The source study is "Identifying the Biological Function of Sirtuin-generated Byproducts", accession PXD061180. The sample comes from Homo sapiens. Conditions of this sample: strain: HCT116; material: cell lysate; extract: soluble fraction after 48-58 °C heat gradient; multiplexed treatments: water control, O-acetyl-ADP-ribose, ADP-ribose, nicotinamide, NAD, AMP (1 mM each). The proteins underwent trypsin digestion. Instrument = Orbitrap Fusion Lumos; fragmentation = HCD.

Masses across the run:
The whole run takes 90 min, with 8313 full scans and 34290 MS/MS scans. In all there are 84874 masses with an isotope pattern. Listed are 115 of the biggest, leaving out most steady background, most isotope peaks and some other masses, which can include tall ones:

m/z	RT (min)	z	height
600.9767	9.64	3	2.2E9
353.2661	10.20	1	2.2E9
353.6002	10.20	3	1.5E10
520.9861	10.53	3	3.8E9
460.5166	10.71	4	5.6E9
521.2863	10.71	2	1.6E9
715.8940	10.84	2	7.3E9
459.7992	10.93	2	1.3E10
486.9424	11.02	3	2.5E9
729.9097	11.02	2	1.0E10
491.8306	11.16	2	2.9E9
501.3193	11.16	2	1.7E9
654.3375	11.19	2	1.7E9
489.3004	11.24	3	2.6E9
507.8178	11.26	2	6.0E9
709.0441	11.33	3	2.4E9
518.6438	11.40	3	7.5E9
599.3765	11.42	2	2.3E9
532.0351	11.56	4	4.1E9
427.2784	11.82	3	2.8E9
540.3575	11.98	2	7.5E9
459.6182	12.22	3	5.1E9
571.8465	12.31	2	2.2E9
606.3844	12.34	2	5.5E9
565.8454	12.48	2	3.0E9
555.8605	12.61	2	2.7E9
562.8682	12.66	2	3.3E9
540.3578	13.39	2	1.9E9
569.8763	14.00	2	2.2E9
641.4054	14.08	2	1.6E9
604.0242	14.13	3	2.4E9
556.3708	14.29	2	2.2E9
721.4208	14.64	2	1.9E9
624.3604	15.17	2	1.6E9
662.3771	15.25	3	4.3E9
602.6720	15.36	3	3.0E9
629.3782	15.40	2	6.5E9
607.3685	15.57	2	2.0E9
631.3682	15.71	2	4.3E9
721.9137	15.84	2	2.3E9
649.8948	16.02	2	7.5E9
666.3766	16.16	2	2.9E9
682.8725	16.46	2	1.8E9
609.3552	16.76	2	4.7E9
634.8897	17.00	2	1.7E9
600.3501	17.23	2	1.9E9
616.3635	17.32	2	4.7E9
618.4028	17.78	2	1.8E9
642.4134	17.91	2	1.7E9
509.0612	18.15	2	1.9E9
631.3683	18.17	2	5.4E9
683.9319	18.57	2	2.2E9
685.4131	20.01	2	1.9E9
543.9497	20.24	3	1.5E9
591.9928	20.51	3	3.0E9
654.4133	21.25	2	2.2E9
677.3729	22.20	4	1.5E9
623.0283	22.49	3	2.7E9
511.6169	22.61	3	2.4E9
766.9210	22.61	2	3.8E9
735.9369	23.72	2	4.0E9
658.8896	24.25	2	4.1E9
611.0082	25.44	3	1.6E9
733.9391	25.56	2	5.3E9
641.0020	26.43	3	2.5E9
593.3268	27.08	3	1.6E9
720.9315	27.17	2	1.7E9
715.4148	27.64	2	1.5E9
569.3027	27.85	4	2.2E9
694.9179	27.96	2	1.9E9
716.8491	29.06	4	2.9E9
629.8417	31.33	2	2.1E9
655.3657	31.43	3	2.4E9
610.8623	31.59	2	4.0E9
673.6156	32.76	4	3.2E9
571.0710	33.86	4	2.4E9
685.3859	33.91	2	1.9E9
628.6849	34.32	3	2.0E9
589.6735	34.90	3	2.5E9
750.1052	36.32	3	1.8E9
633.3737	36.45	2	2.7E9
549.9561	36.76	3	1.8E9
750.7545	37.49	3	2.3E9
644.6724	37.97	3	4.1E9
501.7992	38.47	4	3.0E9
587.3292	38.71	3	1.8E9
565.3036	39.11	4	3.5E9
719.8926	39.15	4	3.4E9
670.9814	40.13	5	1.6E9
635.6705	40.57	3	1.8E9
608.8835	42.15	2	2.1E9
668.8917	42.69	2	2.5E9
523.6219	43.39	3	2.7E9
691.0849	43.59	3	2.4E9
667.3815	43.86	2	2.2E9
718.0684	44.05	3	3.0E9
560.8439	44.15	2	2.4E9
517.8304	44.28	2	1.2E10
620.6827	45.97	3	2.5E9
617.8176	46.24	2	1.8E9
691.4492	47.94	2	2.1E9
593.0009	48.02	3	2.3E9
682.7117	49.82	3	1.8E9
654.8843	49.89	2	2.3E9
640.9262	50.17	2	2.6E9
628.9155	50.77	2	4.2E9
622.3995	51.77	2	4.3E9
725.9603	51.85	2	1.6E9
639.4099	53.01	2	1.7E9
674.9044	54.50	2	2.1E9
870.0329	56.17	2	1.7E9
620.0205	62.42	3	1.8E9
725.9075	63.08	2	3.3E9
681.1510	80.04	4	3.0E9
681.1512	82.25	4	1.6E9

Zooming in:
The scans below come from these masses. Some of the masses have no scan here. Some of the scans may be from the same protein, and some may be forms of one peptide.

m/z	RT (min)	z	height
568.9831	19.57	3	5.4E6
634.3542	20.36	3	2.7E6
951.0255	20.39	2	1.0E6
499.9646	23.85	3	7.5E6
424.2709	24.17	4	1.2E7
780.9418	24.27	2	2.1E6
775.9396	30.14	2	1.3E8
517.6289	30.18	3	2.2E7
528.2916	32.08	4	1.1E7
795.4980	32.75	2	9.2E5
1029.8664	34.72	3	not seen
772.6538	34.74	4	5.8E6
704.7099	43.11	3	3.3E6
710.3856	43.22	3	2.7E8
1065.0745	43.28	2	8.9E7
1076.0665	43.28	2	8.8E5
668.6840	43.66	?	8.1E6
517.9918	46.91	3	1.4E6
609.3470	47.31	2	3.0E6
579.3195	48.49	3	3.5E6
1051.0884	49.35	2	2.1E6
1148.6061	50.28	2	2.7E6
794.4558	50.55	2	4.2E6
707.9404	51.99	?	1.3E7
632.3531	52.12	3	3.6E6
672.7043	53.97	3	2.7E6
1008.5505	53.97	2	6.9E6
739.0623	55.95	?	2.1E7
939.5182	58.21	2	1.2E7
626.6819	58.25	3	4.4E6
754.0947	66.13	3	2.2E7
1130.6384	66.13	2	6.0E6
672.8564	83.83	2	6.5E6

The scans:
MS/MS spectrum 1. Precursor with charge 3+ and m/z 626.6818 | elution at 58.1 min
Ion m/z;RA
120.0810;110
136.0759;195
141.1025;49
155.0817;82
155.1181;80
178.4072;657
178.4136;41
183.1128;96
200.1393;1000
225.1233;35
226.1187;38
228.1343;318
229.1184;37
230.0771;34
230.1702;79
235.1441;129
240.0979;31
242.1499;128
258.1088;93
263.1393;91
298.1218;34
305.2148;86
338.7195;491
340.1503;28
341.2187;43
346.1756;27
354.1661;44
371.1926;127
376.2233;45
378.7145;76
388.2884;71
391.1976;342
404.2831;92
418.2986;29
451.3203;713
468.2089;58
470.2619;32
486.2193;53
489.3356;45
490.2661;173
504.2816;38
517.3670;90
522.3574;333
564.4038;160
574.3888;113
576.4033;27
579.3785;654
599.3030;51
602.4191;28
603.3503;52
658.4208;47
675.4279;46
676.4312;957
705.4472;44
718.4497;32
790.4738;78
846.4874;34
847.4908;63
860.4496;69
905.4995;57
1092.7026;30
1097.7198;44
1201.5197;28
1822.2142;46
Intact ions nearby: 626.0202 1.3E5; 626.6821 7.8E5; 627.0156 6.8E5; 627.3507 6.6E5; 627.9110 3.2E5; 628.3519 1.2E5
Assignment: NIYVLQELDNPGAK(+304.21)
Certainty: almost certain
Other possibilities: none in contention
What each peak is: 136.0759 -> imm Y, 155.0817 -> PG internal, 200.1393 -> a2, 226.1187 -> PGA internal, 228.1343 -> b2, 229.1184 -> LD internal, 230.0771 -> DN internal, 235.1441 -> YV-28 internal, 240.0979 -> QE-18 internal, 242.1499 -> LQ internal, 258.1088 -> QE internal, 263.1393 -> YV internal, 305.2148 -> cleaved tag, 338.7195 -> y4^2+, 341.2187 -> VLQ internal, 371.1926 -> LQE internal, 376.2233 -> IYV internal, 391.1976 -> b3, 451.3203 -> y1, 470.2619 -> VLQE internal, 486.2193 -> QELD internal, 490.2661 -> b4, 504.2816 -> YVLQ internal, 522.3574 -> y2, 579.3785 -> y3, 603.3503 -> b5, 658.4208 -> y4-18, 676.4312 -> y4, 790.4738 -> y5, 860.4496 -> b7, 905.4995 -> y6

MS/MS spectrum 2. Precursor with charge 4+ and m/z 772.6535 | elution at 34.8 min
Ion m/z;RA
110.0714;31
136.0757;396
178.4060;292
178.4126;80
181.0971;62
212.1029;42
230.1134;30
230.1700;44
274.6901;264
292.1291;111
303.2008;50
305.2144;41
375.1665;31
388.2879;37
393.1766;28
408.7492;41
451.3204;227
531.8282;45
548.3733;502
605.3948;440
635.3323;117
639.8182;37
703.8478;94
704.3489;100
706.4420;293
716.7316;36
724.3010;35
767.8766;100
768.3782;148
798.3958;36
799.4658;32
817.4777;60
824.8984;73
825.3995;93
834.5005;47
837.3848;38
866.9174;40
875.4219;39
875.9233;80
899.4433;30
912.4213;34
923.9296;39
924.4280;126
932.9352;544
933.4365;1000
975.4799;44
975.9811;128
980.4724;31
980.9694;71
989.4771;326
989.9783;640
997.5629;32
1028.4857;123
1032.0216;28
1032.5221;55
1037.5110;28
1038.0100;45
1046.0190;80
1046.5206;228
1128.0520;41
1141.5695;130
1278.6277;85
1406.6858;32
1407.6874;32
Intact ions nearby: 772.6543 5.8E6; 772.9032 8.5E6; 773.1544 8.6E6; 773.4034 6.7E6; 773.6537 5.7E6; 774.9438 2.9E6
Assignment: (+304.21)-NTDYTELHQQNTDLIYQTGPK(+304.21)
Certainty: almost certain
Other possibilities: none in contention
What each peak is: 110.0714 -> imm H, 136.0757 -> imm Y, 212.1029 -> QT-18 internal, 230.1134 -> QT internal, 274.6901 -> y2^2+, 292.1291 -> YQ internal, 303.2008 -> y3^2+, 305.2144 -> cleaved tag, 375.1665 -> YQT-18 internal, 393.1766 -> YQT internal, 408.7492 -> y5-18^2+, 451.3204 -> y1, 548.3733 -> y2, 605.3948 -> y3, 635.3323 -> b3, 639.8182 -> b8^2+, 703.8478 -> b9^2+, 704.3489 -> b9^2+ isotope, 706.4420 -> y4, 767.8766 -> b10^2+, 768.3782 -> b10^2+ isotope, 798.3958 -> b4, 817.4777 -> y5-17, 824.8984 -> b11^2+, 825.3995 -> b11^2+ isotope, 834.5005 -> y5, 875.4219 -> b12^2+, 875.9233 -> b12^2+ isotope, 899.4433 -> b5, 923.9296 -> b13-18^2+, 924.4280 -> b13-17^2+, 932.9352 -> b13^2+, 933.4365 -> b13^2+ isotope, 980.4724 -> b14-18^2+, 980.9694 -> b14-17^2+, 989.4771 -> b14^2+, 989.9783 -> b14^2+ isotope, 997.5629 -> y6, 1028.4857 -> b6, 1037.5110 -> b15-17^2+, 1038.0100 -> b15-17^2+ isotope, 1046.0190 -> b15^2+, 1141.5695 -> b7, 1278.6277 -> b8, 1406.6858 -> b9, 1407.6874 -> b9 isotope

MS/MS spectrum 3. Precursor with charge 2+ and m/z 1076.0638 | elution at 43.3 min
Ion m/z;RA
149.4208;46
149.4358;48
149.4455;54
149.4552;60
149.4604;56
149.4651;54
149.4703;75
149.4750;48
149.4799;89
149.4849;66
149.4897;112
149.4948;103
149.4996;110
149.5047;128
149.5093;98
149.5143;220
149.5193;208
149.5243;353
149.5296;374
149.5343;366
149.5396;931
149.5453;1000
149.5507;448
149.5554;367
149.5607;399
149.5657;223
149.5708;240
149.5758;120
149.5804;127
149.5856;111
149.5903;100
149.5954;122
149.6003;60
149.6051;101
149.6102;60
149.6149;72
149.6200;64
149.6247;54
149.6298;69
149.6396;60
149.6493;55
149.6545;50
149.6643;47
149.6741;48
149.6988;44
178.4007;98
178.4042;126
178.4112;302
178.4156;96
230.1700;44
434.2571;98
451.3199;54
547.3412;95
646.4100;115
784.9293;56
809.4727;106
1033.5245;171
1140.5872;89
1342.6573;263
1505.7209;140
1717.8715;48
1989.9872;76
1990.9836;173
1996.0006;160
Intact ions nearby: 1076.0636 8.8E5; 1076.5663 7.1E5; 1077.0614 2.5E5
Assignment: (+304.21)-ELVYPPDYNPEGK(+304.21), carrying a sodium ion in place of a proton (+21.982 Da) at an undetermined site
Certainty: about even
Other possibilities: none in contention
What each peak is: 434.2571 -> b1, 451.3199 -> y1, 547.3412 -> b2, 646.4100 -> b3, 809.4727 -> b4, 1140.5872 -> b7, 1342.6573 -> y9, 1505.7209 -> y10, 1717.8715 -> y12

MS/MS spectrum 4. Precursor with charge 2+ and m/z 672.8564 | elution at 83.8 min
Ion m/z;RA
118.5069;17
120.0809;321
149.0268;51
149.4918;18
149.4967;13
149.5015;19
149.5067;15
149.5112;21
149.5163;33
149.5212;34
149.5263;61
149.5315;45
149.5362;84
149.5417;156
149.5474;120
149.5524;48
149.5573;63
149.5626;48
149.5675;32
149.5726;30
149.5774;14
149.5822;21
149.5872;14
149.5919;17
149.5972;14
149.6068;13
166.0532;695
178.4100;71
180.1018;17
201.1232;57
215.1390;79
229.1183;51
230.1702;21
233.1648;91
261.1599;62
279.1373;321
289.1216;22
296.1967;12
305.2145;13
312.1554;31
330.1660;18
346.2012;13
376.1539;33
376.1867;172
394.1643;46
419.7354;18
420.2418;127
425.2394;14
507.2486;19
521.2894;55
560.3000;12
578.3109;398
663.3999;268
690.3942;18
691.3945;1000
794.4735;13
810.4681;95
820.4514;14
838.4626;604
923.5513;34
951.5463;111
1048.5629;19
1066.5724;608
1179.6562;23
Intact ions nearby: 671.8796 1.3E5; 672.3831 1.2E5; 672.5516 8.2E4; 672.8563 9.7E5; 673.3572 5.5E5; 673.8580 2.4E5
Assignment: (+304.21)-DTGIFLDLM(+15.99)
Certainty: almost certain
Other possibilities: none in contention
What each peak is: 120.0809 -> imm F, 166.0532 -> y1, 201.1232 -> LD-28 internal, 215.1390 -> y2-64, 229.1183 -> LD internal, 233.1648 -> IF-28 internal, 261.1599 -> IF internal, 279.1373 -> y2, 305.2145 -> cleaved tag, 330.1660 -> y3-64, 376.1539 -> y3-18, 376.1867 -> FLD internal, 394.1643 -> y3, 420.2418 -> b1, 507.2486 -> y4, 521.2894 -> b2, 560.3000 -> b3-18, 578.3109 -> b3, 663.3999 -> a4, 691.3945 -> b4, 810.4681 -> a5, 820.4514 -> b5-18, 838.4626 -> b5, 923.5513 -> a6, 951.5463 -> b6, 1048.5629 -> b7-18, 1066.5724 -> b7, 1179.6562 -> b8

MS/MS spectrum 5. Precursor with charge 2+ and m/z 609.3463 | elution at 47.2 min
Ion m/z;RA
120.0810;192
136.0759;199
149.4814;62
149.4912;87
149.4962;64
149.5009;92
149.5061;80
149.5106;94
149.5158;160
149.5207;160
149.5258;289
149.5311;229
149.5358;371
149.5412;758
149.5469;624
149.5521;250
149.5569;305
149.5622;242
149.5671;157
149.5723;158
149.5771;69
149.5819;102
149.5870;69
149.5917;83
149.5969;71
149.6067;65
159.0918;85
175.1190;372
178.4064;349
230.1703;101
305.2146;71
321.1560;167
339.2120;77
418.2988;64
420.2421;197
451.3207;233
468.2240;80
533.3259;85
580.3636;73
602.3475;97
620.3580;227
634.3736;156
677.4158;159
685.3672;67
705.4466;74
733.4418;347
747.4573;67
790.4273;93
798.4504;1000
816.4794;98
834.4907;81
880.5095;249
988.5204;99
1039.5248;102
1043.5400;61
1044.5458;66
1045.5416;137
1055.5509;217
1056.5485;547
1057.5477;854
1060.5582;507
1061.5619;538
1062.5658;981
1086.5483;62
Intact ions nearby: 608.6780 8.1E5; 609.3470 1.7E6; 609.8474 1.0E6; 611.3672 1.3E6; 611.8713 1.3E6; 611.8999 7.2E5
Assignment: (+304.21)-DISLFYR
Certainty: almost certain
Other possibilities: none in contention
What each peak is: 120.0810 -> imm F, 136.0759 -> imm Y, 175.1190 -> y1, 305.2146 -> cleaved tag, 321.1560 -> y2-17, 420.2421 -> b1, 468.2240 -> y3-17, 533.3259 -> b2, 602.3475 -> b3-18, 620.3580 -> b3, 685.3672 -> y5, 705.4466 -> a4, 733.4418 -> b4, 798.4504 -> y6, 880.5095 -> b5

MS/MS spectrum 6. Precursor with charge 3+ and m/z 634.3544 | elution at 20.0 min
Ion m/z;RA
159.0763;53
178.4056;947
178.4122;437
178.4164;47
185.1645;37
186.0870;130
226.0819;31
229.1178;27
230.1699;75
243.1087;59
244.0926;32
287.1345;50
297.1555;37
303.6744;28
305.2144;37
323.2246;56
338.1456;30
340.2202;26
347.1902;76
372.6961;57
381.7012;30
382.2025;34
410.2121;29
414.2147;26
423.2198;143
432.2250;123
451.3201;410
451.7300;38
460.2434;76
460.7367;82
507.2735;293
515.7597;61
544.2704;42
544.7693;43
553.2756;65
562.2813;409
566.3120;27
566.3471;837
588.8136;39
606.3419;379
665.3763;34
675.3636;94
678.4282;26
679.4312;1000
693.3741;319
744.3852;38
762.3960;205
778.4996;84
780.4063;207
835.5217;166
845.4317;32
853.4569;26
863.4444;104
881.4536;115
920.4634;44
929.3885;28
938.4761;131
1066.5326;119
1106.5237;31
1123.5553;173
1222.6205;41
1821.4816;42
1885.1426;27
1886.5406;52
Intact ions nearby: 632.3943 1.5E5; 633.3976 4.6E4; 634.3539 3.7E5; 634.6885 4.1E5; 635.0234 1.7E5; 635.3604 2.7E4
Assignment: (+304.21)-SDVSSTGQGVIDK(+304.21)
Certainty: almost certain
Other possibilities: none in contention
What each peak is: 159.0763 -> TG internal, 186.0870 -> GQ internal, 229.1178 -> ID internal, 243.1087 -> GQG internal, 287.1345 -> TGQ internal, 305.2144 -> cleaved tag, 340.2202 -> y3^2+, 451.3201 -> y1, 507.2735 -> b2, 566.3471 -> y2, 606.3419 -> b3, 665.3763 -> a4, 675.3636 -> b4-18, 679.4312 -> y3, 693.3741 -> b4, 762.3960 -> b5-18, 778.4996 -> y4, 780.4063 -> b5, 835.5217 -> y5, 853.4569 -> a6, 863.4444 -> b6-18, 881.4536 -> b6, 920.4634 -> b7-18, 938.4761 -> b7, 1066.5326 -> b8, 1106.5237 -> b9-17, 1123.5553 -> b9, 1222.6205 -> b10

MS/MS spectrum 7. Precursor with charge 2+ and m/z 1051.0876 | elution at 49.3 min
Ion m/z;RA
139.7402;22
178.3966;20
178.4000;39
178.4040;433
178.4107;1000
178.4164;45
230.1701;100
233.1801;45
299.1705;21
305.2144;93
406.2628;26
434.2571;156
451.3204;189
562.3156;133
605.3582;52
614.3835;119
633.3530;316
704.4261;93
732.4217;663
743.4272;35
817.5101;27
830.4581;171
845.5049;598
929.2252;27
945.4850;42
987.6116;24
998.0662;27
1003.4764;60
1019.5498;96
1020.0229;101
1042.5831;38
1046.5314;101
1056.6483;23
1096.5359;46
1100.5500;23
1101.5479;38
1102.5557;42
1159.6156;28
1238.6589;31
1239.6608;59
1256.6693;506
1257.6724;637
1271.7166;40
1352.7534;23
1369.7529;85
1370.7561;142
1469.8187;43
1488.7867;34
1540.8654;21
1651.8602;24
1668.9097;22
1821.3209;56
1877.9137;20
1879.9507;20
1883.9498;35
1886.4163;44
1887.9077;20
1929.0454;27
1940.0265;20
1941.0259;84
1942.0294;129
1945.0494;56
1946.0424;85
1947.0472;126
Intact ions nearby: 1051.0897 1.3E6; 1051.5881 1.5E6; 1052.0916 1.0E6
Assignment: (+304.21)-EQAVIPLTDSEYK(+304.21)
Certainty: almost certain
Other possibilities: none in contention
What each peak is: 299.1705 -> QAV internal, 305.2144 -> cleaved tag, 406.2628 -> a1, 434.2571 -> b1, 451.3204 -> y1, 562.3156 -> b2, 605.3582 -> a3, 614.3835 -> y2, 633.3530 -> b3, 704.4261 -> a4, 732.4217 -> b4, 743.4272 -> y3, 817.5101 -> a5, 830.4581 -> y4, 845.5049 -> b5, 945.4850 -> y5, 1042.5831 -> p-17^2+, 1046.5314 -> y6, 1159.6156 -> y7, 1238.6589 -> y8-18, 1256.6693 -> y8, 1257.6724 -> y8 isotope, 1271.7166 -> b9, 1369.7529 -> y9

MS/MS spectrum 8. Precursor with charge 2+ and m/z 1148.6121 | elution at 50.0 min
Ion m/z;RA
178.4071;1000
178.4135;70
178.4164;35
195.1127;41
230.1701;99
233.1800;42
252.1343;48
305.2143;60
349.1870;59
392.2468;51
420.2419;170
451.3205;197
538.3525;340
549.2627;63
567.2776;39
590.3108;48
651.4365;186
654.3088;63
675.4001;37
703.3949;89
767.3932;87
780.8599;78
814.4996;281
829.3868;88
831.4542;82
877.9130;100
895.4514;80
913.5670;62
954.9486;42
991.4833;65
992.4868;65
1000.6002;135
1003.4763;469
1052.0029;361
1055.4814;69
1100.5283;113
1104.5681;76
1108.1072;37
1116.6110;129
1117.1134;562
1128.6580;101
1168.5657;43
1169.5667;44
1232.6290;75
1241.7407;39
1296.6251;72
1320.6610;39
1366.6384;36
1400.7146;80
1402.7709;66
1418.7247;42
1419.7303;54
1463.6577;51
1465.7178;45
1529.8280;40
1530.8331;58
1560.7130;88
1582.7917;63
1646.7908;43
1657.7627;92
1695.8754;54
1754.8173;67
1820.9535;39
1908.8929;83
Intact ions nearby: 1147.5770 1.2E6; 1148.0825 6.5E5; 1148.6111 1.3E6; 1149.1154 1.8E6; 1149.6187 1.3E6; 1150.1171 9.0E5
Assignment: (+304.21)-DM(+15.99)SIQC(+57.02)IQSVYISK(+304.21)
Certainty: almost certain
Other possibilities: none in contention
What each peak is: 305.2143 -> cleaved tag, 392.2468 -> a1, 420.2419 -> b1, 451.3205 -> y1, 538.3525 -> y2, 549.2627 -> b2-18, 567.2776 -> b2, 590.3108 -> b3-64, 651.4365 -> y3, 654.3088 -> b3, 703.3949 -> b4-64, 767.3932 -> b4, 814.4996 -> y4, 831.4542 -> b5-64, 895.4514 -> b5, 913.5670 -> y5, 991.4833 -> b6-64, 992.4868 -> b6-64 isotope, 1000.6002 -> y6, 1055.4814 -> b6, 1104.5681 -> b7-64, 1116.6110 -> p-64^2+, 1128.6580 -> y7, 1168.5657 -> b7, 1169.5667 -> b7 isotope, 1232.6290 -> b8-64, 1241.7407 -> y8, 1296.6251 -> b8, 1366.6384 -> b9-17, 1418.7247 -> b10-64, 1419.7303 -> b10-64 isotope, 1529.8280 -> y10, 1530.8331 -> y10 isotope

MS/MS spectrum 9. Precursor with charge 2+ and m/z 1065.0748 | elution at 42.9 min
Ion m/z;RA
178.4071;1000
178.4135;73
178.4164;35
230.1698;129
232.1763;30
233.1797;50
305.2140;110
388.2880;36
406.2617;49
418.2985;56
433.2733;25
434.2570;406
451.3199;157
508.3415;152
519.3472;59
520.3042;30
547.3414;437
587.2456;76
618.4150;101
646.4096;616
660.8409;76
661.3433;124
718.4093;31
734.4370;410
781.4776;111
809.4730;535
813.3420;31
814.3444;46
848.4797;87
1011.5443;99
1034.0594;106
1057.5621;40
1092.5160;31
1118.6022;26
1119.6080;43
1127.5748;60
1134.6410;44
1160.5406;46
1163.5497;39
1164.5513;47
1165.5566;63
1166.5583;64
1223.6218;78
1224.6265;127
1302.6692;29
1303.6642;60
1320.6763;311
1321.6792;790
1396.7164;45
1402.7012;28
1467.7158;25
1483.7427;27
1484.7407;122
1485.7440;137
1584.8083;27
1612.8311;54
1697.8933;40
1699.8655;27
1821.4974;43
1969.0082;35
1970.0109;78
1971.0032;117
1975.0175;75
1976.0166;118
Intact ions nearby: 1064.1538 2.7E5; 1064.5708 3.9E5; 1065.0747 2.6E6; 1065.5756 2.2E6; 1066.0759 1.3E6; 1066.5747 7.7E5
Assignment: (+304.21)-ELVYPPDYNPEGK(+304.21)
Certainty: almost certain
Other possibilities: none in contention
What each peak is: 305.2140 -> cleaved tag, 406.2617 -> a1, 434.2570 -> b1, 451.3199 -> y1, 508.3415 -> y2, 519.3472 -> a2, 547.3414 -> b2, 587.2456 -> PPDYN internal, 618.4150 -> a3, 646.4096 -> b3, 660.8409 -> y9^2+, 734.4370 -> y4, 781.4776 -> a4, 809.4730 -> b4, 848.4797 -> y5, 1011.5443 -> y6, 1118.6022 -> b7, 1223.6218 -> y8, 1302.6692 -> y9-18, 1320.6763 -> y9, 1483.7427 -> y10

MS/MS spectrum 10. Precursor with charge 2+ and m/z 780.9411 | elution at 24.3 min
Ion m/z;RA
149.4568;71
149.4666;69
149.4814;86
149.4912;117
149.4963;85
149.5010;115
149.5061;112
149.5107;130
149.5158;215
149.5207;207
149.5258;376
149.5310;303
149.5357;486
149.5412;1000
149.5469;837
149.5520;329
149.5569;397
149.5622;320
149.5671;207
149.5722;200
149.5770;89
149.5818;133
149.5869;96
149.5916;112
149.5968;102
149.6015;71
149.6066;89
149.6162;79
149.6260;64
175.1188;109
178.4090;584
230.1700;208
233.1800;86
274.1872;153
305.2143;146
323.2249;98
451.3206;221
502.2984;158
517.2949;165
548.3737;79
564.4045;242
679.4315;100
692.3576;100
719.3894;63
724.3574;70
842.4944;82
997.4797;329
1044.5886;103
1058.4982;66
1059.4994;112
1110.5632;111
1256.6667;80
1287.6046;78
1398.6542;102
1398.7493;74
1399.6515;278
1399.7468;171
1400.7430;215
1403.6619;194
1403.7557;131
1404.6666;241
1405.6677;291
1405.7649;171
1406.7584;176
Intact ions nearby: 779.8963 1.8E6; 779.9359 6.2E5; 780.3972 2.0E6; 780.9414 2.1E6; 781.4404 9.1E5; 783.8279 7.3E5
Assignment: (+304.21)-PDTTYDIK(+304.21)
Certainty: more likely than not
Other possibilities: none in contention
What each peak is: 305.2143 -> cleaved tag, 451.3206 -> y1, 517.2949 -> b2, 564.4045 -> y2, 679.4315 -> y3, 719.3894 -> b4, 842.4944 -> y4, 997.4797 -> b6, 1044.5886 -> y6, 1110.5632 -> b7

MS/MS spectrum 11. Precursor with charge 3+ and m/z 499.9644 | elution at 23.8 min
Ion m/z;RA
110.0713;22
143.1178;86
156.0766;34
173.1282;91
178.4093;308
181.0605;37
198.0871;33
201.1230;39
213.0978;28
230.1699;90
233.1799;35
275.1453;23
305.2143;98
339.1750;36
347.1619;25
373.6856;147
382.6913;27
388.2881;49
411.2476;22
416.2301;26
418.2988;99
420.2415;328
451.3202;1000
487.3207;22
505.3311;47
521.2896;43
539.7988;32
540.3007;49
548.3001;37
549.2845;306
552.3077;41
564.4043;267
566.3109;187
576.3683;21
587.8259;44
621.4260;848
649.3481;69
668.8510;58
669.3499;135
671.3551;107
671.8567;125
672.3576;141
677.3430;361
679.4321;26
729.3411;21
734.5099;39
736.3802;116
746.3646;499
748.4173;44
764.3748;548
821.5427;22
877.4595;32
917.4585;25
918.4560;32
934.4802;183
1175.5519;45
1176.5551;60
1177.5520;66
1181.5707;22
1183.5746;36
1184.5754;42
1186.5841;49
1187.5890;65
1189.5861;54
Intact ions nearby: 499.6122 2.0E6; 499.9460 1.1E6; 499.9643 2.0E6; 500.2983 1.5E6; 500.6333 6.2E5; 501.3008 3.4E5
Assignment: (+304.21)-DEQSIGLK(+304.21)
Certainty: almost certain
Other possibilities: none in contention
What each peak is: 173.1282 -> SI-28 internal, 201.1230 -> SI internal, 305.2143 -> cleaved tag, 420.2415 -> b1, 451.3202 -> y1, 521.2896 -> a2, 549.2845 -> b2, 564.4043 -> y2, 621.4260 -> y3, 649.3481 -> a3, 677.3430 -> b3, 734.5099 -> y4, 736.3802 -> a4, 746.3646 -> b4-18, 764.3748 -> b4, 821.5427 -> y5, 877.4595 -> b5, 917.4585 -> b6-17, 934.4802 -> b6

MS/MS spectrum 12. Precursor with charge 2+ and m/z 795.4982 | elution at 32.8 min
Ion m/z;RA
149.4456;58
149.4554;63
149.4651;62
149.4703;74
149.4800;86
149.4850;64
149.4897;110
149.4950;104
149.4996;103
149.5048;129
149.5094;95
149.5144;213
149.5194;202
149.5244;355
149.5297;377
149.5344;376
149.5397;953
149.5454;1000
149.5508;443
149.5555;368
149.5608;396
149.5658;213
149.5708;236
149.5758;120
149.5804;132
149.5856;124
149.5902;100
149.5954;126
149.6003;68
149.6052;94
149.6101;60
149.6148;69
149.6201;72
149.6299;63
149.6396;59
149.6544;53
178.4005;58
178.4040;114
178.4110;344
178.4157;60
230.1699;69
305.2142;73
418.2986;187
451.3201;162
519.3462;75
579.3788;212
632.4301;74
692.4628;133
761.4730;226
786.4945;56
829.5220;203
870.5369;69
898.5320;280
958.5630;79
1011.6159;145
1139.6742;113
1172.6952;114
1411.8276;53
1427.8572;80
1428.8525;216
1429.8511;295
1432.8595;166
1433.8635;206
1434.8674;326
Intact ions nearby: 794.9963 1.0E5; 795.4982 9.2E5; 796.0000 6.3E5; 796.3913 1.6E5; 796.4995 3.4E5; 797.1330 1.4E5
Assignment: (+304.21)-LTLEHIQK(+304.21)
Certainty: almost certain
Other possibilities: none in contention
What each peak is: 305.2142 -> cleaved tag, 418.2986 -> b1, 451.3201 -> y1, 519.3462 -> b2, 579.3788 -> y2, 632.4301 -> b3, 692.4628 -> y3, 761.4730 -> b4, 786.4945 -> p-18^2+, 829.5220 -> y4, 870.5369 -> a5, 898.5320 -> b5, 958.5630 -> y5, 1011.6159 -> b6, 1139.6742 -> b7, 1172.6952 -> y7

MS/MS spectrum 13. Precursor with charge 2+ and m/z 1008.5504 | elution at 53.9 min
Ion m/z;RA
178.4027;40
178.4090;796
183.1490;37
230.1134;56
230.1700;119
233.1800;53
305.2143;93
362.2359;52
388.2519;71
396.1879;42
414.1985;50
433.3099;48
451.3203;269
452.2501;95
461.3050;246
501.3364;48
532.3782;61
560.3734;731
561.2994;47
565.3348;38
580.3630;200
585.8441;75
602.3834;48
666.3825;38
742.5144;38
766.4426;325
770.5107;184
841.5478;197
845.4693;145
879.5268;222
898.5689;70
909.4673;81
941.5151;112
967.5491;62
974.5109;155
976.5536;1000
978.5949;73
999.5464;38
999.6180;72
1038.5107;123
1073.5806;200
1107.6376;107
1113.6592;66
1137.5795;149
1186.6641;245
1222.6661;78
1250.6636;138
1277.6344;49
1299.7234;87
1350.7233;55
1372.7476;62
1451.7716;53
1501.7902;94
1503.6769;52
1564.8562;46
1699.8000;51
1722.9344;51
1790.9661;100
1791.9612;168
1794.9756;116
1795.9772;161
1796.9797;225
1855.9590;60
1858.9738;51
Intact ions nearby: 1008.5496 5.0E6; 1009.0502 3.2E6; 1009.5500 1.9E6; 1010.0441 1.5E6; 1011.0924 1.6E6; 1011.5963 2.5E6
Assignment: (+304.21)-M(+15.99)LTQDEVLWEK(+304.21)
Certainty: almost certain
Other possibilities: none in contention
What each peak is: 305.2143 -> cleaved tag, 433.3099 -> y1-18, 451.3203 -> y1, 452.2501 -> b1, 501.3364 -> b2-64, 565.3348 -> b2, 580.3630 -> y2, 602.3834 -> b3-64, 666.3825 -> b3, 766.4426 -> y3, 845.4693 -> b5-64, 879.5268 -> y4, 909.4673 -> b5, 974.5109 -> b6-64, 976.5536 -> p-64^2+, 978.5949 -> y5, 999.5464 -> p-18^2+, 1038.5107 -> b6, 1073.5806 -> b7-64, 1107.6376 -> y6, 1137.5795 -> b7, 1186.6641 -> b8-64, 1222.6661 -> y7, 1250.6636 -> b8, 1350.7233 -> y8, 1372.7476 -> b9-64, 1451.7716 -> y9, 1501.7902 -> b10-64, 1564.8562 -> y10

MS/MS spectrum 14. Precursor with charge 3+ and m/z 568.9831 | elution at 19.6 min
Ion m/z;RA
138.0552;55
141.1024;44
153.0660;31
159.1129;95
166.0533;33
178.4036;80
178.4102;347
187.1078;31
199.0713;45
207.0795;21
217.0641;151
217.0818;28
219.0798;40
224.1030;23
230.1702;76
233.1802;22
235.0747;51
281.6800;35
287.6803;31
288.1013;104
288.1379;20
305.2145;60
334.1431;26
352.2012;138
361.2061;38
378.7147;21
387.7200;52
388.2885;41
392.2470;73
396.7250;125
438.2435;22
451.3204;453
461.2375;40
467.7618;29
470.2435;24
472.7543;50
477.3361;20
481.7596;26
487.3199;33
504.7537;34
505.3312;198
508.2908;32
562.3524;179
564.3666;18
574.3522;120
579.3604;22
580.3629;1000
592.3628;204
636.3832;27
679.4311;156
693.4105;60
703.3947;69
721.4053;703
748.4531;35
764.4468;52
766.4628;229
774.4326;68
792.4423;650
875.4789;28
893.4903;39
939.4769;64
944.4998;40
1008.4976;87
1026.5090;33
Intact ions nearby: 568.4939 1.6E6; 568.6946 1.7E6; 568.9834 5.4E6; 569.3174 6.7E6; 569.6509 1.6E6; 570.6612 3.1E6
Assignment: (+304.21)-SLSEAM(+15.99)SVEK(+304.21)
Certainty: almost certain
Other possibilities: none in contention
What each peak is: 159.1129 -> SV-28 internal, 187.1078 -> SV internal, 199.0713 -> SE-18 internal, 207.0795 -> M(+15.99)S-28 internal, 217.0641 -> M(+15.99)S-18 internal, 217.0818 -> SE internal, 219.0798 -> AM(+15.99) internal, 235.0747 -> M(+15.99)S internal, 281.6800 -> y2-18^2+, 305.2145 -> cleaved tag, 334.1431 -> M(+15.99)SV internal, 392.2470 -> b1, 451.3204 -> y1, 477.3361 -> a2, 487.3199 -> b2-18, 505.3312 -> b2, 562.3524 -> y2-18, 564.3666 -> a3, 574.3522 -> b3-18, 580.3629 -> y2, 592.3628 -> b3, 679.4311 -> y3, 693.4105 -> a4, 703.3947 -> b4-18, 721.4053 -> b4, 748.4531 -> y4-18, 764.4468 -> a5, 766.4628 -> y4, 774.4326 -> b5-18, 792.4423 -> b5, 875.4789 -> b6-64, 939.4769 -> b6, 1008.4976 -> b7-18, 1026.5090 -> b7

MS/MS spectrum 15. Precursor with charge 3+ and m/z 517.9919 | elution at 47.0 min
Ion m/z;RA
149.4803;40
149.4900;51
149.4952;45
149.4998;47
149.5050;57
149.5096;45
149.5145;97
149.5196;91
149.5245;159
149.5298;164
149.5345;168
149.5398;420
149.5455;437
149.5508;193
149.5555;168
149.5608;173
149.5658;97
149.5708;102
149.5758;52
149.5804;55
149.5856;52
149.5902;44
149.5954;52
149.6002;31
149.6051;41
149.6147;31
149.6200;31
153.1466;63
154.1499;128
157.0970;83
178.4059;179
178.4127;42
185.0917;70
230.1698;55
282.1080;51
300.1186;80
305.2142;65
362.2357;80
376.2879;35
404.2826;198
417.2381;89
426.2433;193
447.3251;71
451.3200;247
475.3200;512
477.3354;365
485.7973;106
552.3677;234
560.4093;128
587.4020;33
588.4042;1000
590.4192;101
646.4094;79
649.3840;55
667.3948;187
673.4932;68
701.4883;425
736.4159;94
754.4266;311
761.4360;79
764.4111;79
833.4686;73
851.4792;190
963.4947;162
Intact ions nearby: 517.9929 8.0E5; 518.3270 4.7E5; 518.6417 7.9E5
Assignment: (+304.21)-GLLLPSDTK(+304.21)
Certainty: almost certain
Other possibilities: none in contention
What each peak is: 157.0970 -> PS-28 internal, 185.0917 -> PS internal, 282.1080 -> PSD-18 internal, 300.1186 -> PSD internal, 305.2142 -> cleaved tag, 362.2357 -> b1, 417.2381 -> y5-18^2+, 426.2433 -> y5^2+, 447.3251 -> a2, 451.3200 -> y1, 475.3200 -> b2, 552.3677 -> y2, 560.4093 -> a3, 588.4042 -> b3, 649.3840 -> y3-18, 667.3948 -> y3, 673.4932 -> a4, 701.4883 -> b4, 736.4159 -> y4-18, 754.4266 -> y4, 833.4686 -> y5-18, 851.4792 -> y5

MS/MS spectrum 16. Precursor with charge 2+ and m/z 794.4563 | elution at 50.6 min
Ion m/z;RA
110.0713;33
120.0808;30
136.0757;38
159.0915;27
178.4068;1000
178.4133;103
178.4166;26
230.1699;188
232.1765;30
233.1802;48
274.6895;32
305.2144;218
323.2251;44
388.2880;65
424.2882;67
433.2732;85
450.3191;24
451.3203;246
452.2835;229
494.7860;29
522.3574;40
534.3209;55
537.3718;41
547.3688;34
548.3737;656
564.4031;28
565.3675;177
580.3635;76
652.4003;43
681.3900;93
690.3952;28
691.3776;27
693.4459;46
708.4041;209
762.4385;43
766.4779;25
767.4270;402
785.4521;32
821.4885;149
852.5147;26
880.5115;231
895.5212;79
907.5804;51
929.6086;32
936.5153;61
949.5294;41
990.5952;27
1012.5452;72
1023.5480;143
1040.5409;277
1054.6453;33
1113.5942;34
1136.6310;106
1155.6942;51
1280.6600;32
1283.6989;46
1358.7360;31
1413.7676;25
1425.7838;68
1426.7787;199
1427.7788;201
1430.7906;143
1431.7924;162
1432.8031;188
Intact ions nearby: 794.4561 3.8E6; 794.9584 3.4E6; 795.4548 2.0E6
Assignment: (+304.21)-FISDIC(+57.02)PK(+304.21)
Certainty: almost certain
Other possibilities: none in contention
What each peak is: 120.0808 -> imm F, 305.2144 -> cleaved tag, 424.2882 -> a1, 451.3203 -> y1, 452.2835 -> b1, 537.3718 -> a2, 548.3737 -> y2, 565.3675 -> b2, 652.4003 -> b3, 690.3952 -> y3-18, 691.3776 -> y3-17, 708.4041 -> y3, 767.4270 -> b4, 785.4521 -> p-18^2+, 821.4885 -> y4, 852.5147 -> a5, 880.5115 -> b5, 936.5153 -> y5, 1012.5452 -> a6, 1023.5480 -> y6, 1040.5409 -> b6, 1136.6310 -> y7

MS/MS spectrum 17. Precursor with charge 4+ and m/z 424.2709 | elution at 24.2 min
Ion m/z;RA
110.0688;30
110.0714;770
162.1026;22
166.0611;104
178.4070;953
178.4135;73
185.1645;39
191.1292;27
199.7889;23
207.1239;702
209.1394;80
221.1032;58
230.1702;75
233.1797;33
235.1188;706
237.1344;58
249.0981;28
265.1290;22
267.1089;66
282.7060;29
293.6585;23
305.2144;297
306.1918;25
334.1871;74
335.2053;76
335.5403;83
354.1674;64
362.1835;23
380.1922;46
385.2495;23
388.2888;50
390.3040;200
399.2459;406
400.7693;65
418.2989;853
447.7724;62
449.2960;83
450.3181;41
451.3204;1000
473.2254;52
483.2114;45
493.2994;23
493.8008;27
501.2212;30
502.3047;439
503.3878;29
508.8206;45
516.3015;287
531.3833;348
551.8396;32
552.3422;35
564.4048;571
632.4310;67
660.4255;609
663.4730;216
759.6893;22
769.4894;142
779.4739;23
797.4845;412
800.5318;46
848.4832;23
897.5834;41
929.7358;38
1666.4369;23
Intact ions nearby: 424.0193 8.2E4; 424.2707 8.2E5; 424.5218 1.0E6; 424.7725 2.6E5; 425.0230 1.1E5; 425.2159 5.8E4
Assignment: (+304.21)-LIEHPHVLK(+304.21)
Certainty: almost certain
Other possibilities: none in contention
What each peak is: 110.0714 -> imm H, 207.1239 -> HP-28 internal, 209.1394 -> HV-28 internal, 235.1188 -> HP internal, 237.1344 -> HV internal, 249.0981 -> EH-18 internal, 267.1089 -> EH internal, 282.7060 -> y2^2+, 305.2144 -> cleaved tag, 334.1871 -> PHV internal, 362.1835 -> IEH-18 internal, 380.1922 -> IEH internal, 390.3040 -> a1, 399.2459 -> b4^2+, 400.7693 -> y4^2+, 418.2989 -> b1, 447.7724 -> b5^2+, 449.2960 -> y5^2+, 451.3204 -> y1, 501.2212 -> EHPH internal, 503.3878 -> a2, 516.3015 -> b6^2+, 531.3833 -> b2, 564.4048 -> y2, 632.4310 -> a3, 660.4255 -> b3, 663.4730 -> y3, 769.4894 -> a4, 779.4739 -> b4-18, 797.4845 -> b4, 800.5318 -> y4, 897.5834 -> y5

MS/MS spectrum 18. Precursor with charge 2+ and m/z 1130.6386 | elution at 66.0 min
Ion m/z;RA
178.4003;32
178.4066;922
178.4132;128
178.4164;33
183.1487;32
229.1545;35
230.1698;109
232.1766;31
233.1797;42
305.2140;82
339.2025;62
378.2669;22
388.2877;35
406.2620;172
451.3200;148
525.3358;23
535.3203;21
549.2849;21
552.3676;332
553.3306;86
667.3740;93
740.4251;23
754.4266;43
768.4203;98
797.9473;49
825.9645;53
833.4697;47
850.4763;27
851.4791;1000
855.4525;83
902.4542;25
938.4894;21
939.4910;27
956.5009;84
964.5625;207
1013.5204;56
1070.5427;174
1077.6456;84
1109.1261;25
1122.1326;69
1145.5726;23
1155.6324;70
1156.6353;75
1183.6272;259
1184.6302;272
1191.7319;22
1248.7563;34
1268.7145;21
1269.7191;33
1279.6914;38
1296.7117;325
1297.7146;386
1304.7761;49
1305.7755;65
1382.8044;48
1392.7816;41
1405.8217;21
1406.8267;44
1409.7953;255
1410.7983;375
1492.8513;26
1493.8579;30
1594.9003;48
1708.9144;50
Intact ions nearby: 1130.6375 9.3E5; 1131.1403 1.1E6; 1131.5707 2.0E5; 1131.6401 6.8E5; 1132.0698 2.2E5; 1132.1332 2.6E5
Relative to scan 15, this peptide measures about 708.31 Da heavier. Recurring here: scan 15's y1, y2, y4 and y5. Shifted by that mass: that scan's b1 to 1070.5427 (b8 here), b2 to 1183.6272 (b9 here), b3 to 1296.7117 (b10 here), b4 to 1409.7953 (b11 here).
Assignment: (+304.21)-TFNTSTGGLLLPSDTK(+304.21)
Certainty: almost certain
Other possibilities: none in contention
What each peak is: 305.2140 -> cleaved tag, 378.2669 -> a1, 406.2620 -> b1, 451.3200 -> y1, 525.3358 -> a2, 535.3203 -> b2-18, 552.3676 -> y2, 553.3306 -> b2, 667.3740 -> b3, 740.4251 -> a4, 754.4266 -> y4, 768.4203 -> b4, 833.4697 -> y5-18, 851.4791 -> y5, 855.4525 -> b5, 938.4894 -> b6-18, 956.5009 -> b6, 964.5625 -> y6, 1013.5204 -> b7, 1070.5427 -> b8, 1077.6456 -> y7, 1122.1326 -> p-17^2+, 1155.6324 -> a9, 1156.6353 -> a9 isotope, 1183.6272 -> b9, 1184.6302 -> b9 isotope, 1268.7145 -> a10, 1269.7191 -> a10 isotope, 1279.6914 -> b10-17, 1296.7117 -> b10, 1297.7146 -> b10 isotope, 1304.7761 -> y10, 1305.7755 -> y10 isotope, 1405.8217 -> y11, 1409.7953 -> b11, 1410.7983 -> b11 isotope, 1492.8513 -> y12, 1493.8579 -> y12 isotope, 1708.9144 -> b14

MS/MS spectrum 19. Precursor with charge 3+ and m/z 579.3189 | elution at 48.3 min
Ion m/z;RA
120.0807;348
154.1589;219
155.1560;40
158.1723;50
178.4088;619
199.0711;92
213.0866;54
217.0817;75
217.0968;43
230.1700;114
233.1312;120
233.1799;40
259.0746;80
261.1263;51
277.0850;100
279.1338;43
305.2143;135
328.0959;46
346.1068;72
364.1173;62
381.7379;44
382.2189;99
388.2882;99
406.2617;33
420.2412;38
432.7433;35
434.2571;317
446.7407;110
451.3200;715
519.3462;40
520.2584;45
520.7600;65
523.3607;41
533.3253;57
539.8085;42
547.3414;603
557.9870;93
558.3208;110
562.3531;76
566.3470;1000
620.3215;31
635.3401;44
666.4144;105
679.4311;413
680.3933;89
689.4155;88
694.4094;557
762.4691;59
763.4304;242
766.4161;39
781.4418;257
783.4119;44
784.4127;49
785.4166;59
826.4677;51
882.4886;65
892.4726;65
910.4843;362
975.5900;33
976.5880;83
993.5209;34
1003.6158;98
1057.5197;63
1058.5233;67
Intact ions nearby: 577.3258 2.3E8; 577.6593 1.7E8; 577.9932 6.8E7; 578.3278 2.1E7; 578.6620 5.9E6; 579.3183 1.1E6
Assignment: (+304.21)-ELFSEM(+15.99)LDK(+304.21)
Certainty: almost certain
Other possibilities: none in contention
What each peak is: 120.0807 -> imm F, 199.0711 -> SE-18 internal, 217.0817 -> SE internal, 233.1312 -> M(+15.99)L-28 internal, 259.0746 -> EM(+15.99)-18 internal, 261.1263 -> M(+15.99)L internal, 277.0850 -> EM(+15.99) internal, 305.2143 -> cleaved tag, 346.1068 -> SEM(+15.99)-18 internal, 364.1173 -> SEM(+15.99) internal, 406.2617 -> a1, 434.2571 -> b1, 451.3200 -> y1, 519.3462 -> a2, 547.3414 -> b2, 557.9870 -> p-64^3+, 558.3208 -> p-64^3+ isotope, 566.3470 -> y2, 666.4144 -> a3, 679.4311 -> y3, 694.4094 -> b3, 762.4691 -> y4-64, 763.4304 -> b4-18, 781.4418 -> b4, 826.4677 -> y4, 882.4886 -> a5, 892.4726 -> b5-18, 910.4843 -> b5, 993.5209 -> b6-64, 1057.5197 -> b6, 1058.5233 -> b6 isotope

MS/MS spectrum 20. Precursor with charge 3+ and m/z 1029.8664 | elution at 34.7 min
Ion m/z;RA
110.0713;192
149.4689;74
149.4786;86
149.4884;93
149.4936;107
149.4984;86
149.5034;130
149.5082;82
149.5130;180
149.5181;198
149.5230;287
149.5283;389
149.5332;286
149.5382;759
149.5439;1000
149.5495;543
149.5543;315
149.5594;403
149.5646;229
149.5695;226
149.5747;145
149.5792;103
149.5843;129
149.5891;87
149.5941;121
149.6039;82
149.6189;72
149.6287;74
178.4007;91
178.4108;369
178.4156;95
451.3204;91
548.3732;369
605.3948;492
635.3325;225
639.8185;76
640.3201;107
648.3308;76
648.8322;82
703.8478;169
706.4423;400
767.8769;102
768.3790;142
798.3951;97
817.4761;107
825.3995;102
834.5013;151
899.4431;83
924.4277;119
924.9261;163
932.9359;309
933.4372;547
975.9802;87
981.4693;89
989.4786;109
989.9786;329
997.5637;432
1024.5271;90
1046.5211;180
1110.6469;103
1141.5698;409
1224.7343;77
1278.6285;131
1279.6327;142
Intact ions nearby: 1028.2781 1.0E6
The same neutral mass as scan 2, in a different charge state and at about the same time. The peaks in common include scan 2's b13^2+, b14^2+, y1, y2, y3, y4, y5 and y6.
Assignment: (+304.21)-NTDYTELHQQNTDLIYQTGPK(+304.21)
Certainty: almost certain
Other possibilities: none in contention
What each peak is: 110.0713 -> imm H, 451.3204 -> y1, 548.3732 -> y2, 605.3948 -> y3, 635.3325 -> b3, 639.8185 -> b8^2+, 640.3201 -> b8^2+ isotope, 703.8478 -> b9^2+, 706.4423 -> y4, 767.8769 -> b10^2+, 768.3790 -> b10^2+ isotope, 798.3951 -> b4, 817.4761 -> y5-17, 834.5013 -> y5, 899.4431 -> b5, 924.4277 -> b13-17^2+, 924.9261 -> b13-17^2+ isotope, 932.9359 -> b13^2+, 933.4372 -> b13^2+ isotope, 989.4786 -> b14^2+, 997.5637 -> y6, 1110.6469 -> y7, 1141.5698 -> b7, 1278.6285 -> b8, 1279.6327 -> b8 isotope

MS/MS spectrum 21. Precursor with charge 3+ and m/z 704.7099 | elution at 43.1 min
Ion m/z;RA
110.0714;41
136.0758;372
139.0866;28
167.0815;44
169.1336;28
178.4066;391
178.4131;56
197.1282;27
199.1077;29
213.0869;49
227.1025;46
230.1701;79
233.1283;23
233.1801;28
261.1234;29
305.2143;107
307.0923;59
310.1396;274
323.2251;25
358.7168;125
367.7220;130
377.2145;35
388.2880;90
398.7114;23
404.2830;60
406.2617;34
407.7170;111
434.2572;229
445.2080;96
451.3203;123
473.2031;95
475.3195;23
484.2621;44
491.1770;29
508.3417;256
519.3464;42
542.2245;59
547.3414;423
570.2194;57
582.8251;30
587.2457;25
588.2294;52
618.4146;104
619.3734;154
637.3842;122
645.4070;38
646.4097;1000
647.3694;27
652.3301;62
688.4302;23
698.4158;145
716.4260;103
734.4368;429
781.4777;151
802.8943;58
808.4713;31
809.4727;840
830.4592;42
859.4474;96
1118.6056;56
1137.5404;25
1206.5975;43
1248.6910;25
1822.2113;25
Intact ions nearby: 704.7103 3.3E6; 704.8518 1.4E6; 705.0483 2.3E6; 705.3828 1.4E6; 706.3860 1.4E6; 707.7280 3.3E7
Relative to scan 9, this peptide measures about 17.03 Da lighter. The peaks in common include scan 9's b1, b2, b3, b4, b7, y1, y2 and y4. Moved by the same mass, divided by the ion's charge: scan 9's y8 to 1206.5975, y9^2+ to 652.3301.
Assignment: (+304.21)-ELVYPPDYN(-17.03)PEGK(+304.21)
Certainty: more likely than not
Other possibilities: none in contention
What each peak is: 136.0758 -> imm Y, 199.1077 -> PE-28 internal, 213.0869 -> PD internal, 227.1025 -> PE internal, 233.1283 -> YP-28 internal, 261.1234 -> YP internal, 305.2143 -> cleaved tag, 310.1396 -> PPD internal, 358.7168 -> y4-18^2+, 367.7220 -> y4^2+, 406.2617 -> a1, 407.7170 -> y5-17^2+, 434.2572 -> b1, 451.3203 -> y1, 473.2031 -> YPPD internal, 508.3417 -> y2, 519.3464 -> a2, 547.3414 -> b2, 570.2194 -> PPDYN(-17.03) internal, 618.4146 -> a3, 619.3734 -> y3-18, 637.3842 -> y3, 646.4097 -> b3, 652.3301 -> y9^2+, 716.4260 -> y4-18, 734.4368 -> y4, 781.4777 -> a4, 809.4727 -> b4, 1118.6056 -> b7, 1206.5975 -> y8

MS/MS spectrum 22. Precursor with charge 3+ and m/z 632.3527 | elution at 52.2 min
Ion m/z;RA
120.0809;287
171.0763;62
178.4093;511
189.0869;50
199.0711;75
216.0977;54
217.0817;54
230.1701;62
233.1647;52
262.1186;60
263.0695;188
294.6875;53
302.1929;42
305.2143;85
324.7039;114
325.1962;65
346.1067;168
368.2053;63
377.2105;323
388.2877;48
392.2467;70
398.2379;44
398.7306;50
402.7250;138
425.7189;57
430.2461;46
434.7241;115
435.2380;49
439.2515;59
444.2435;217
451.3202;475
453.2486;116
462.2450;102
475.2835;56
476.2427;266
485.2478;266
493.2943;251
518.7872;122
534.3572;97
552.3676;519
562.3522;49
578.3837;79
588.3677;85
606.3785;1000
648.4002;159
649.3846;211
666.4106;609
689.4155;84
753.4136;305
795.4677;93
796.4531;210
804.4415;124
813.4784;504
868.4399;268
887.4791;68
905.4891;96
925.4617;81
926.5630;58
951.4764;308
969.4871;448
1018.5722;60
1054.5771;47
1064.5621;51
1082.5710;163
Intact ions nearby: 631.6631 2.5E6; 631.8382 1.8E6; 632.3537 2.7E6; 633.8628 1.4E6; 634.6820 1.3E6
Assignment: (+304.21)-STLM(+15.99)DTLFNTK(+304.21)
Certainty: almost certain
Other possibilities: none in contention
What each peak is: 120.0809 -> imm F, 189.0869 -> DT-28 internal, 199.0711 -> DT-18 internal, 216.0977 -> NT internal, 217.0817 -> DT internal, 262.1186 -> FN internal, 263.0695 -> M(+15.99)D internal, 305.2143 -> cleaved tag, 324.7039 -> y3-18^2+, 325.1962 -> y3-17^2+, 392.2467 -> b1, 398.2379 -> y4-18^2+, 398.7306 -> y4-17^2+, 451.3202 -> y1, 475.2835 -> b2-18, 493.2943 -> b2, 534.3572 -> y2-18, 552.3676 -> y2, 578.3837 -> a3, 588.3677 -> b3-18, 606.3785 -> b3, 648.4002 -> y3-18, 649.3846 -> y3-17, 666.4106 -> y3, 689.4155 -> b4-64, 753.4136 -> b4, 795.4677 -> y4-18, 796.4531 -> y4-17, 804.4415 -> b5-64, 813.4784 -> y4, 868.4399 -> b5, 905.4891 -> b6-64, 926.5630 -> y5, 951.4764 -> b6-18, 969.4871 -> b6, 1018.5722 -> b7-64, 1054.5771 -> a7, 1064.5621 -> b7-18, 1082.5710 -> b7

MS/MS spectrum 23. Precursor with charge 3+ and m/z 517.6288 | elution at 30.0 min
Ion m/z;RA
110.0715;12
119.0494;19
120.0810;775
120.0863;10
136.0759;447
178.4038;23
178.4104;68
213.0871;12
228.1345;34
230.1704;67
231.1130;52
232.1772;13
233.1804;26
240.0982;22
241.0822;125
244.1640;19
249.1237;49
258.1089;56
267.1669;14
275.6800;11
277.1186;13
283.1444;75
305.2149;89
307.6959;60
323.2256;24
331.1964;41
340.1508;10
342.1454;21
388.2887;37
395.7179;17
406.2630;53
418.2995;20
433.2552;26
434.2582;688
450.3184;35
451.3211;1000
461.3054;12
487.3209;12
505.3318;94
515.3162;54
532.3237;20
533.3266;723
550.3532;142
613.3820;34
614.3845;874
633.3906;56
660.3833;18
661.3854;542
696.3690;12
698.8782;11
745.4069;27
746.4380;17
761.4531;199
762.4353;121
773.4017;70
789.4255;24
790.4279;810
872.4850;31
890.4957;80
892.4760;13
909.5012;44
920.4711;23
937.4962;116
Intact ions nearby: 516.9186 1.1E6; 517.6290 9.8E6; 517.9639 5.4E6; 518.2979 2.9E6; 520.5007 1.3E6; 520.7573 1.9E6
Assignment: (+304.21)-EVQEFYK(+304.21)
Certainty: almost certain
Other possibilities: none in contention
What each peak is: 120.0810 -> imm F, 136.0759 -> imm Y, 228.1345 -> VQ internal, 240.0982 -> QE-18 internal, 249.1237 -> EF-28 internal, 258.1089 -> QE internal, 277.1186 -> EF internal, 305.2149 -> cleaved tag, 307.6959 -> y2^2+, 406.2630 -> a1, 434.2582 -> b1, 451.3211 -> y1, 505.3318 -> a2, 515.3162 -> b2-18, 533.3266 -> b2, 614.3845 -> y2, 633.3906 -> a3, 661.3854 -> b3, 761.4531 -> y3, 762.4353 -> a4, 773.4017 -> b4-17, 790.4279 -> b4, 872.4850 -> y4-18, 890.4957 -> y4, 909.5012 -> a5, 920.4711 -> b5-17, 937.4962 -> b5

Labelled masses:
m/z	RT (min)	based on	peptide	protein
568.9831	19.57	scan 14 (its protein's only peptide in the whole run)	(+304.21)-SLSEAM(+15.99)SVEK(+304.21)	CDC73 (rests on one peptide)
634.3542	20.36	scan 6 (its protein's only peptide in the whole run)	(+304.21)-SDVSSTGQGVIDK(+304.21)	NCOA2 (rests on one peptide)
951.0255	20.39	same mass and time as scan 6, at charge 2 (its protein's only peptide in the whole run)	(+304.21)-SDVSSTGQGVIDK(+304.21)	NCOA2 (rests on one peptide)
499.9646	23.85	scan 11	(+304.21)-DEQSIGLK(+304.21)	PTPRF
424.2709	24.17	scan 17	(+304.21)-LIEHPHVLK(+304.21)	BRSK2 (or a close relative)
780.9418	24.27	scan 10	(+304.21)-PDTTYDIK(+304.21) (uncertain)	PTPRF, if the peptide is right
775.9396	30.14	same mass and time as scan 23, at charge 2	(+304.21)-EVQEFYK(+304.21)	CD9
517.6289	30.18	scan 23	(+304.21)-EVQEFYK(+304.21)	CD9
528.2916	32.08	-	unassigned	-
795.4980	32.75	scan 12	(+304.21)-LTLEHIQK(+304.21)	BRSK2
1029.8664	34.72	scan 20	(+304.21)-NTDYTELHQQNTDLIYQTGPK(+304.21)	GOLGA5
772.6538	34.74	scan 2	(+304.21)-NTDYTELHQQNTDLIYQTGPK(+304.21)	GOLGA5
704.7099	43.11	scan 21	(+304.21)-ELVYPPDYN(-17.03)PEGK(+304.21) (uncertain)	XRCC6, if the peptide is right
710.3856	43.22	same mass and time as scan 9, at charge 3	(+304.21)-ELVYPPDYNPEGK(+304.21)	XRCC6
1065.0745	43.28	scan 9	(+304.21)-ELVYPPDYNPEGK(+304.21)	XRCC6
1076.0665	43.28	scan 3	(+304.21)-ELVYPPDYNPEGK(+304.21) and a sodium ion in place of a proton (+21.982 Da), position not fixed by the fragments (only a guess)	XRCC6, if the peptide is right
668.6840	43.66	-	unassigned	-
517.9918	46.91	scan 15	(+304.21)-GLLLPSDTK(+304.21)	XRCC6
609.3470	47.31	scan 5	(+304.21)-DISLFYR	XRCC6
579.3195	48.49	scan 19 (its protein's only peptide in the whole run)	(+304.21)-ELFSEM(+15.99)LDK(+304.21)	IFT27 (rests on one peptide)
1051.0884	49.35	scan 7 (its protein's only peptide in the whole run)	(+304.21)-EQAVIPLTDSEYK(+304.21)	OTUD7B (rests on one peptide)
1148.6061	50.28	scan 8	(+304.21)-DM(+15.99)SIQC(+57.02)IQSVYISK(+304.21)	XRCC6
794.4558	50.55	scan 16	(+304.21)-FISDIC(+57.02)PK(+304.21)	CD9
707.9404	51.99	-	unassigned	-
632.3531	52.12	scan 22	(+304.21)-STLM(+15.99)DTLFNTK(+304.21)	SEPTIN6 (or a close relative)
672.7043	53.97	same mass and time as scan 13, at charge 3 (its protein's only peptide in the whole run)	(+304.21)-M(+15.99)LTQDEVLWEK(+304.21)	MVP (rests on one peptide)
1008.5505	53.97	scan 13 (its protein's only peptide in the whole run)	(+304.21)-M(+15.99)LTQDEVLWEK(+304.21)	MVP (rests on one peptide)
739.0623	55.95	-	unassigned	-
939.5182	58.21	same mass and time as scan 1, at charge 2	NIYVLQELDNPGAK(+304.21)	XRCC6
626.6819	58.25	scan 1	NIYVLQELDNPGAK(+304.21)	XRCC6
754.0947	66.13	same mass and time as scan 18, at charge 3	(+304.21)-TFNTSTGGLLLPSDTK(+304.21)	XRCC6
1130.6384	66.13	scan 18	(+304.21)-TFNTSTGGLLLPSDTK(+304.21)	XRCC6
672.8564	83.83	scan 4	(+304.21)-DTGIFLDLM(+15.99)	XRCC6

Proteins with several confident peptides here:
- Scans 1, 4, 5, 8, 9, 15 and 18: 7 peptides of X-ray repair cross-complementing protein 6 (XRCC6, P12956). These scans cover residues 61-74, 101-114, 195-203, 212-218, 302-317 and 527-539 of its 609 residues. Scans 3 and 21 may belong here too.
- Scans 12 and 17: 2 peptides of Serine/threonine-protein kinase BRSK2 (BRSK2, Q8IWQ3). These scans cover residues 72-80 and 259-266 of its 736 residues. 1 of the peptides could also come from a close relative.
- Scans 16 and 23: 2 peptides of CD9 antigen (CD9, P21926). These scans cover residues 120-126 and 162-169 of its 228 residues.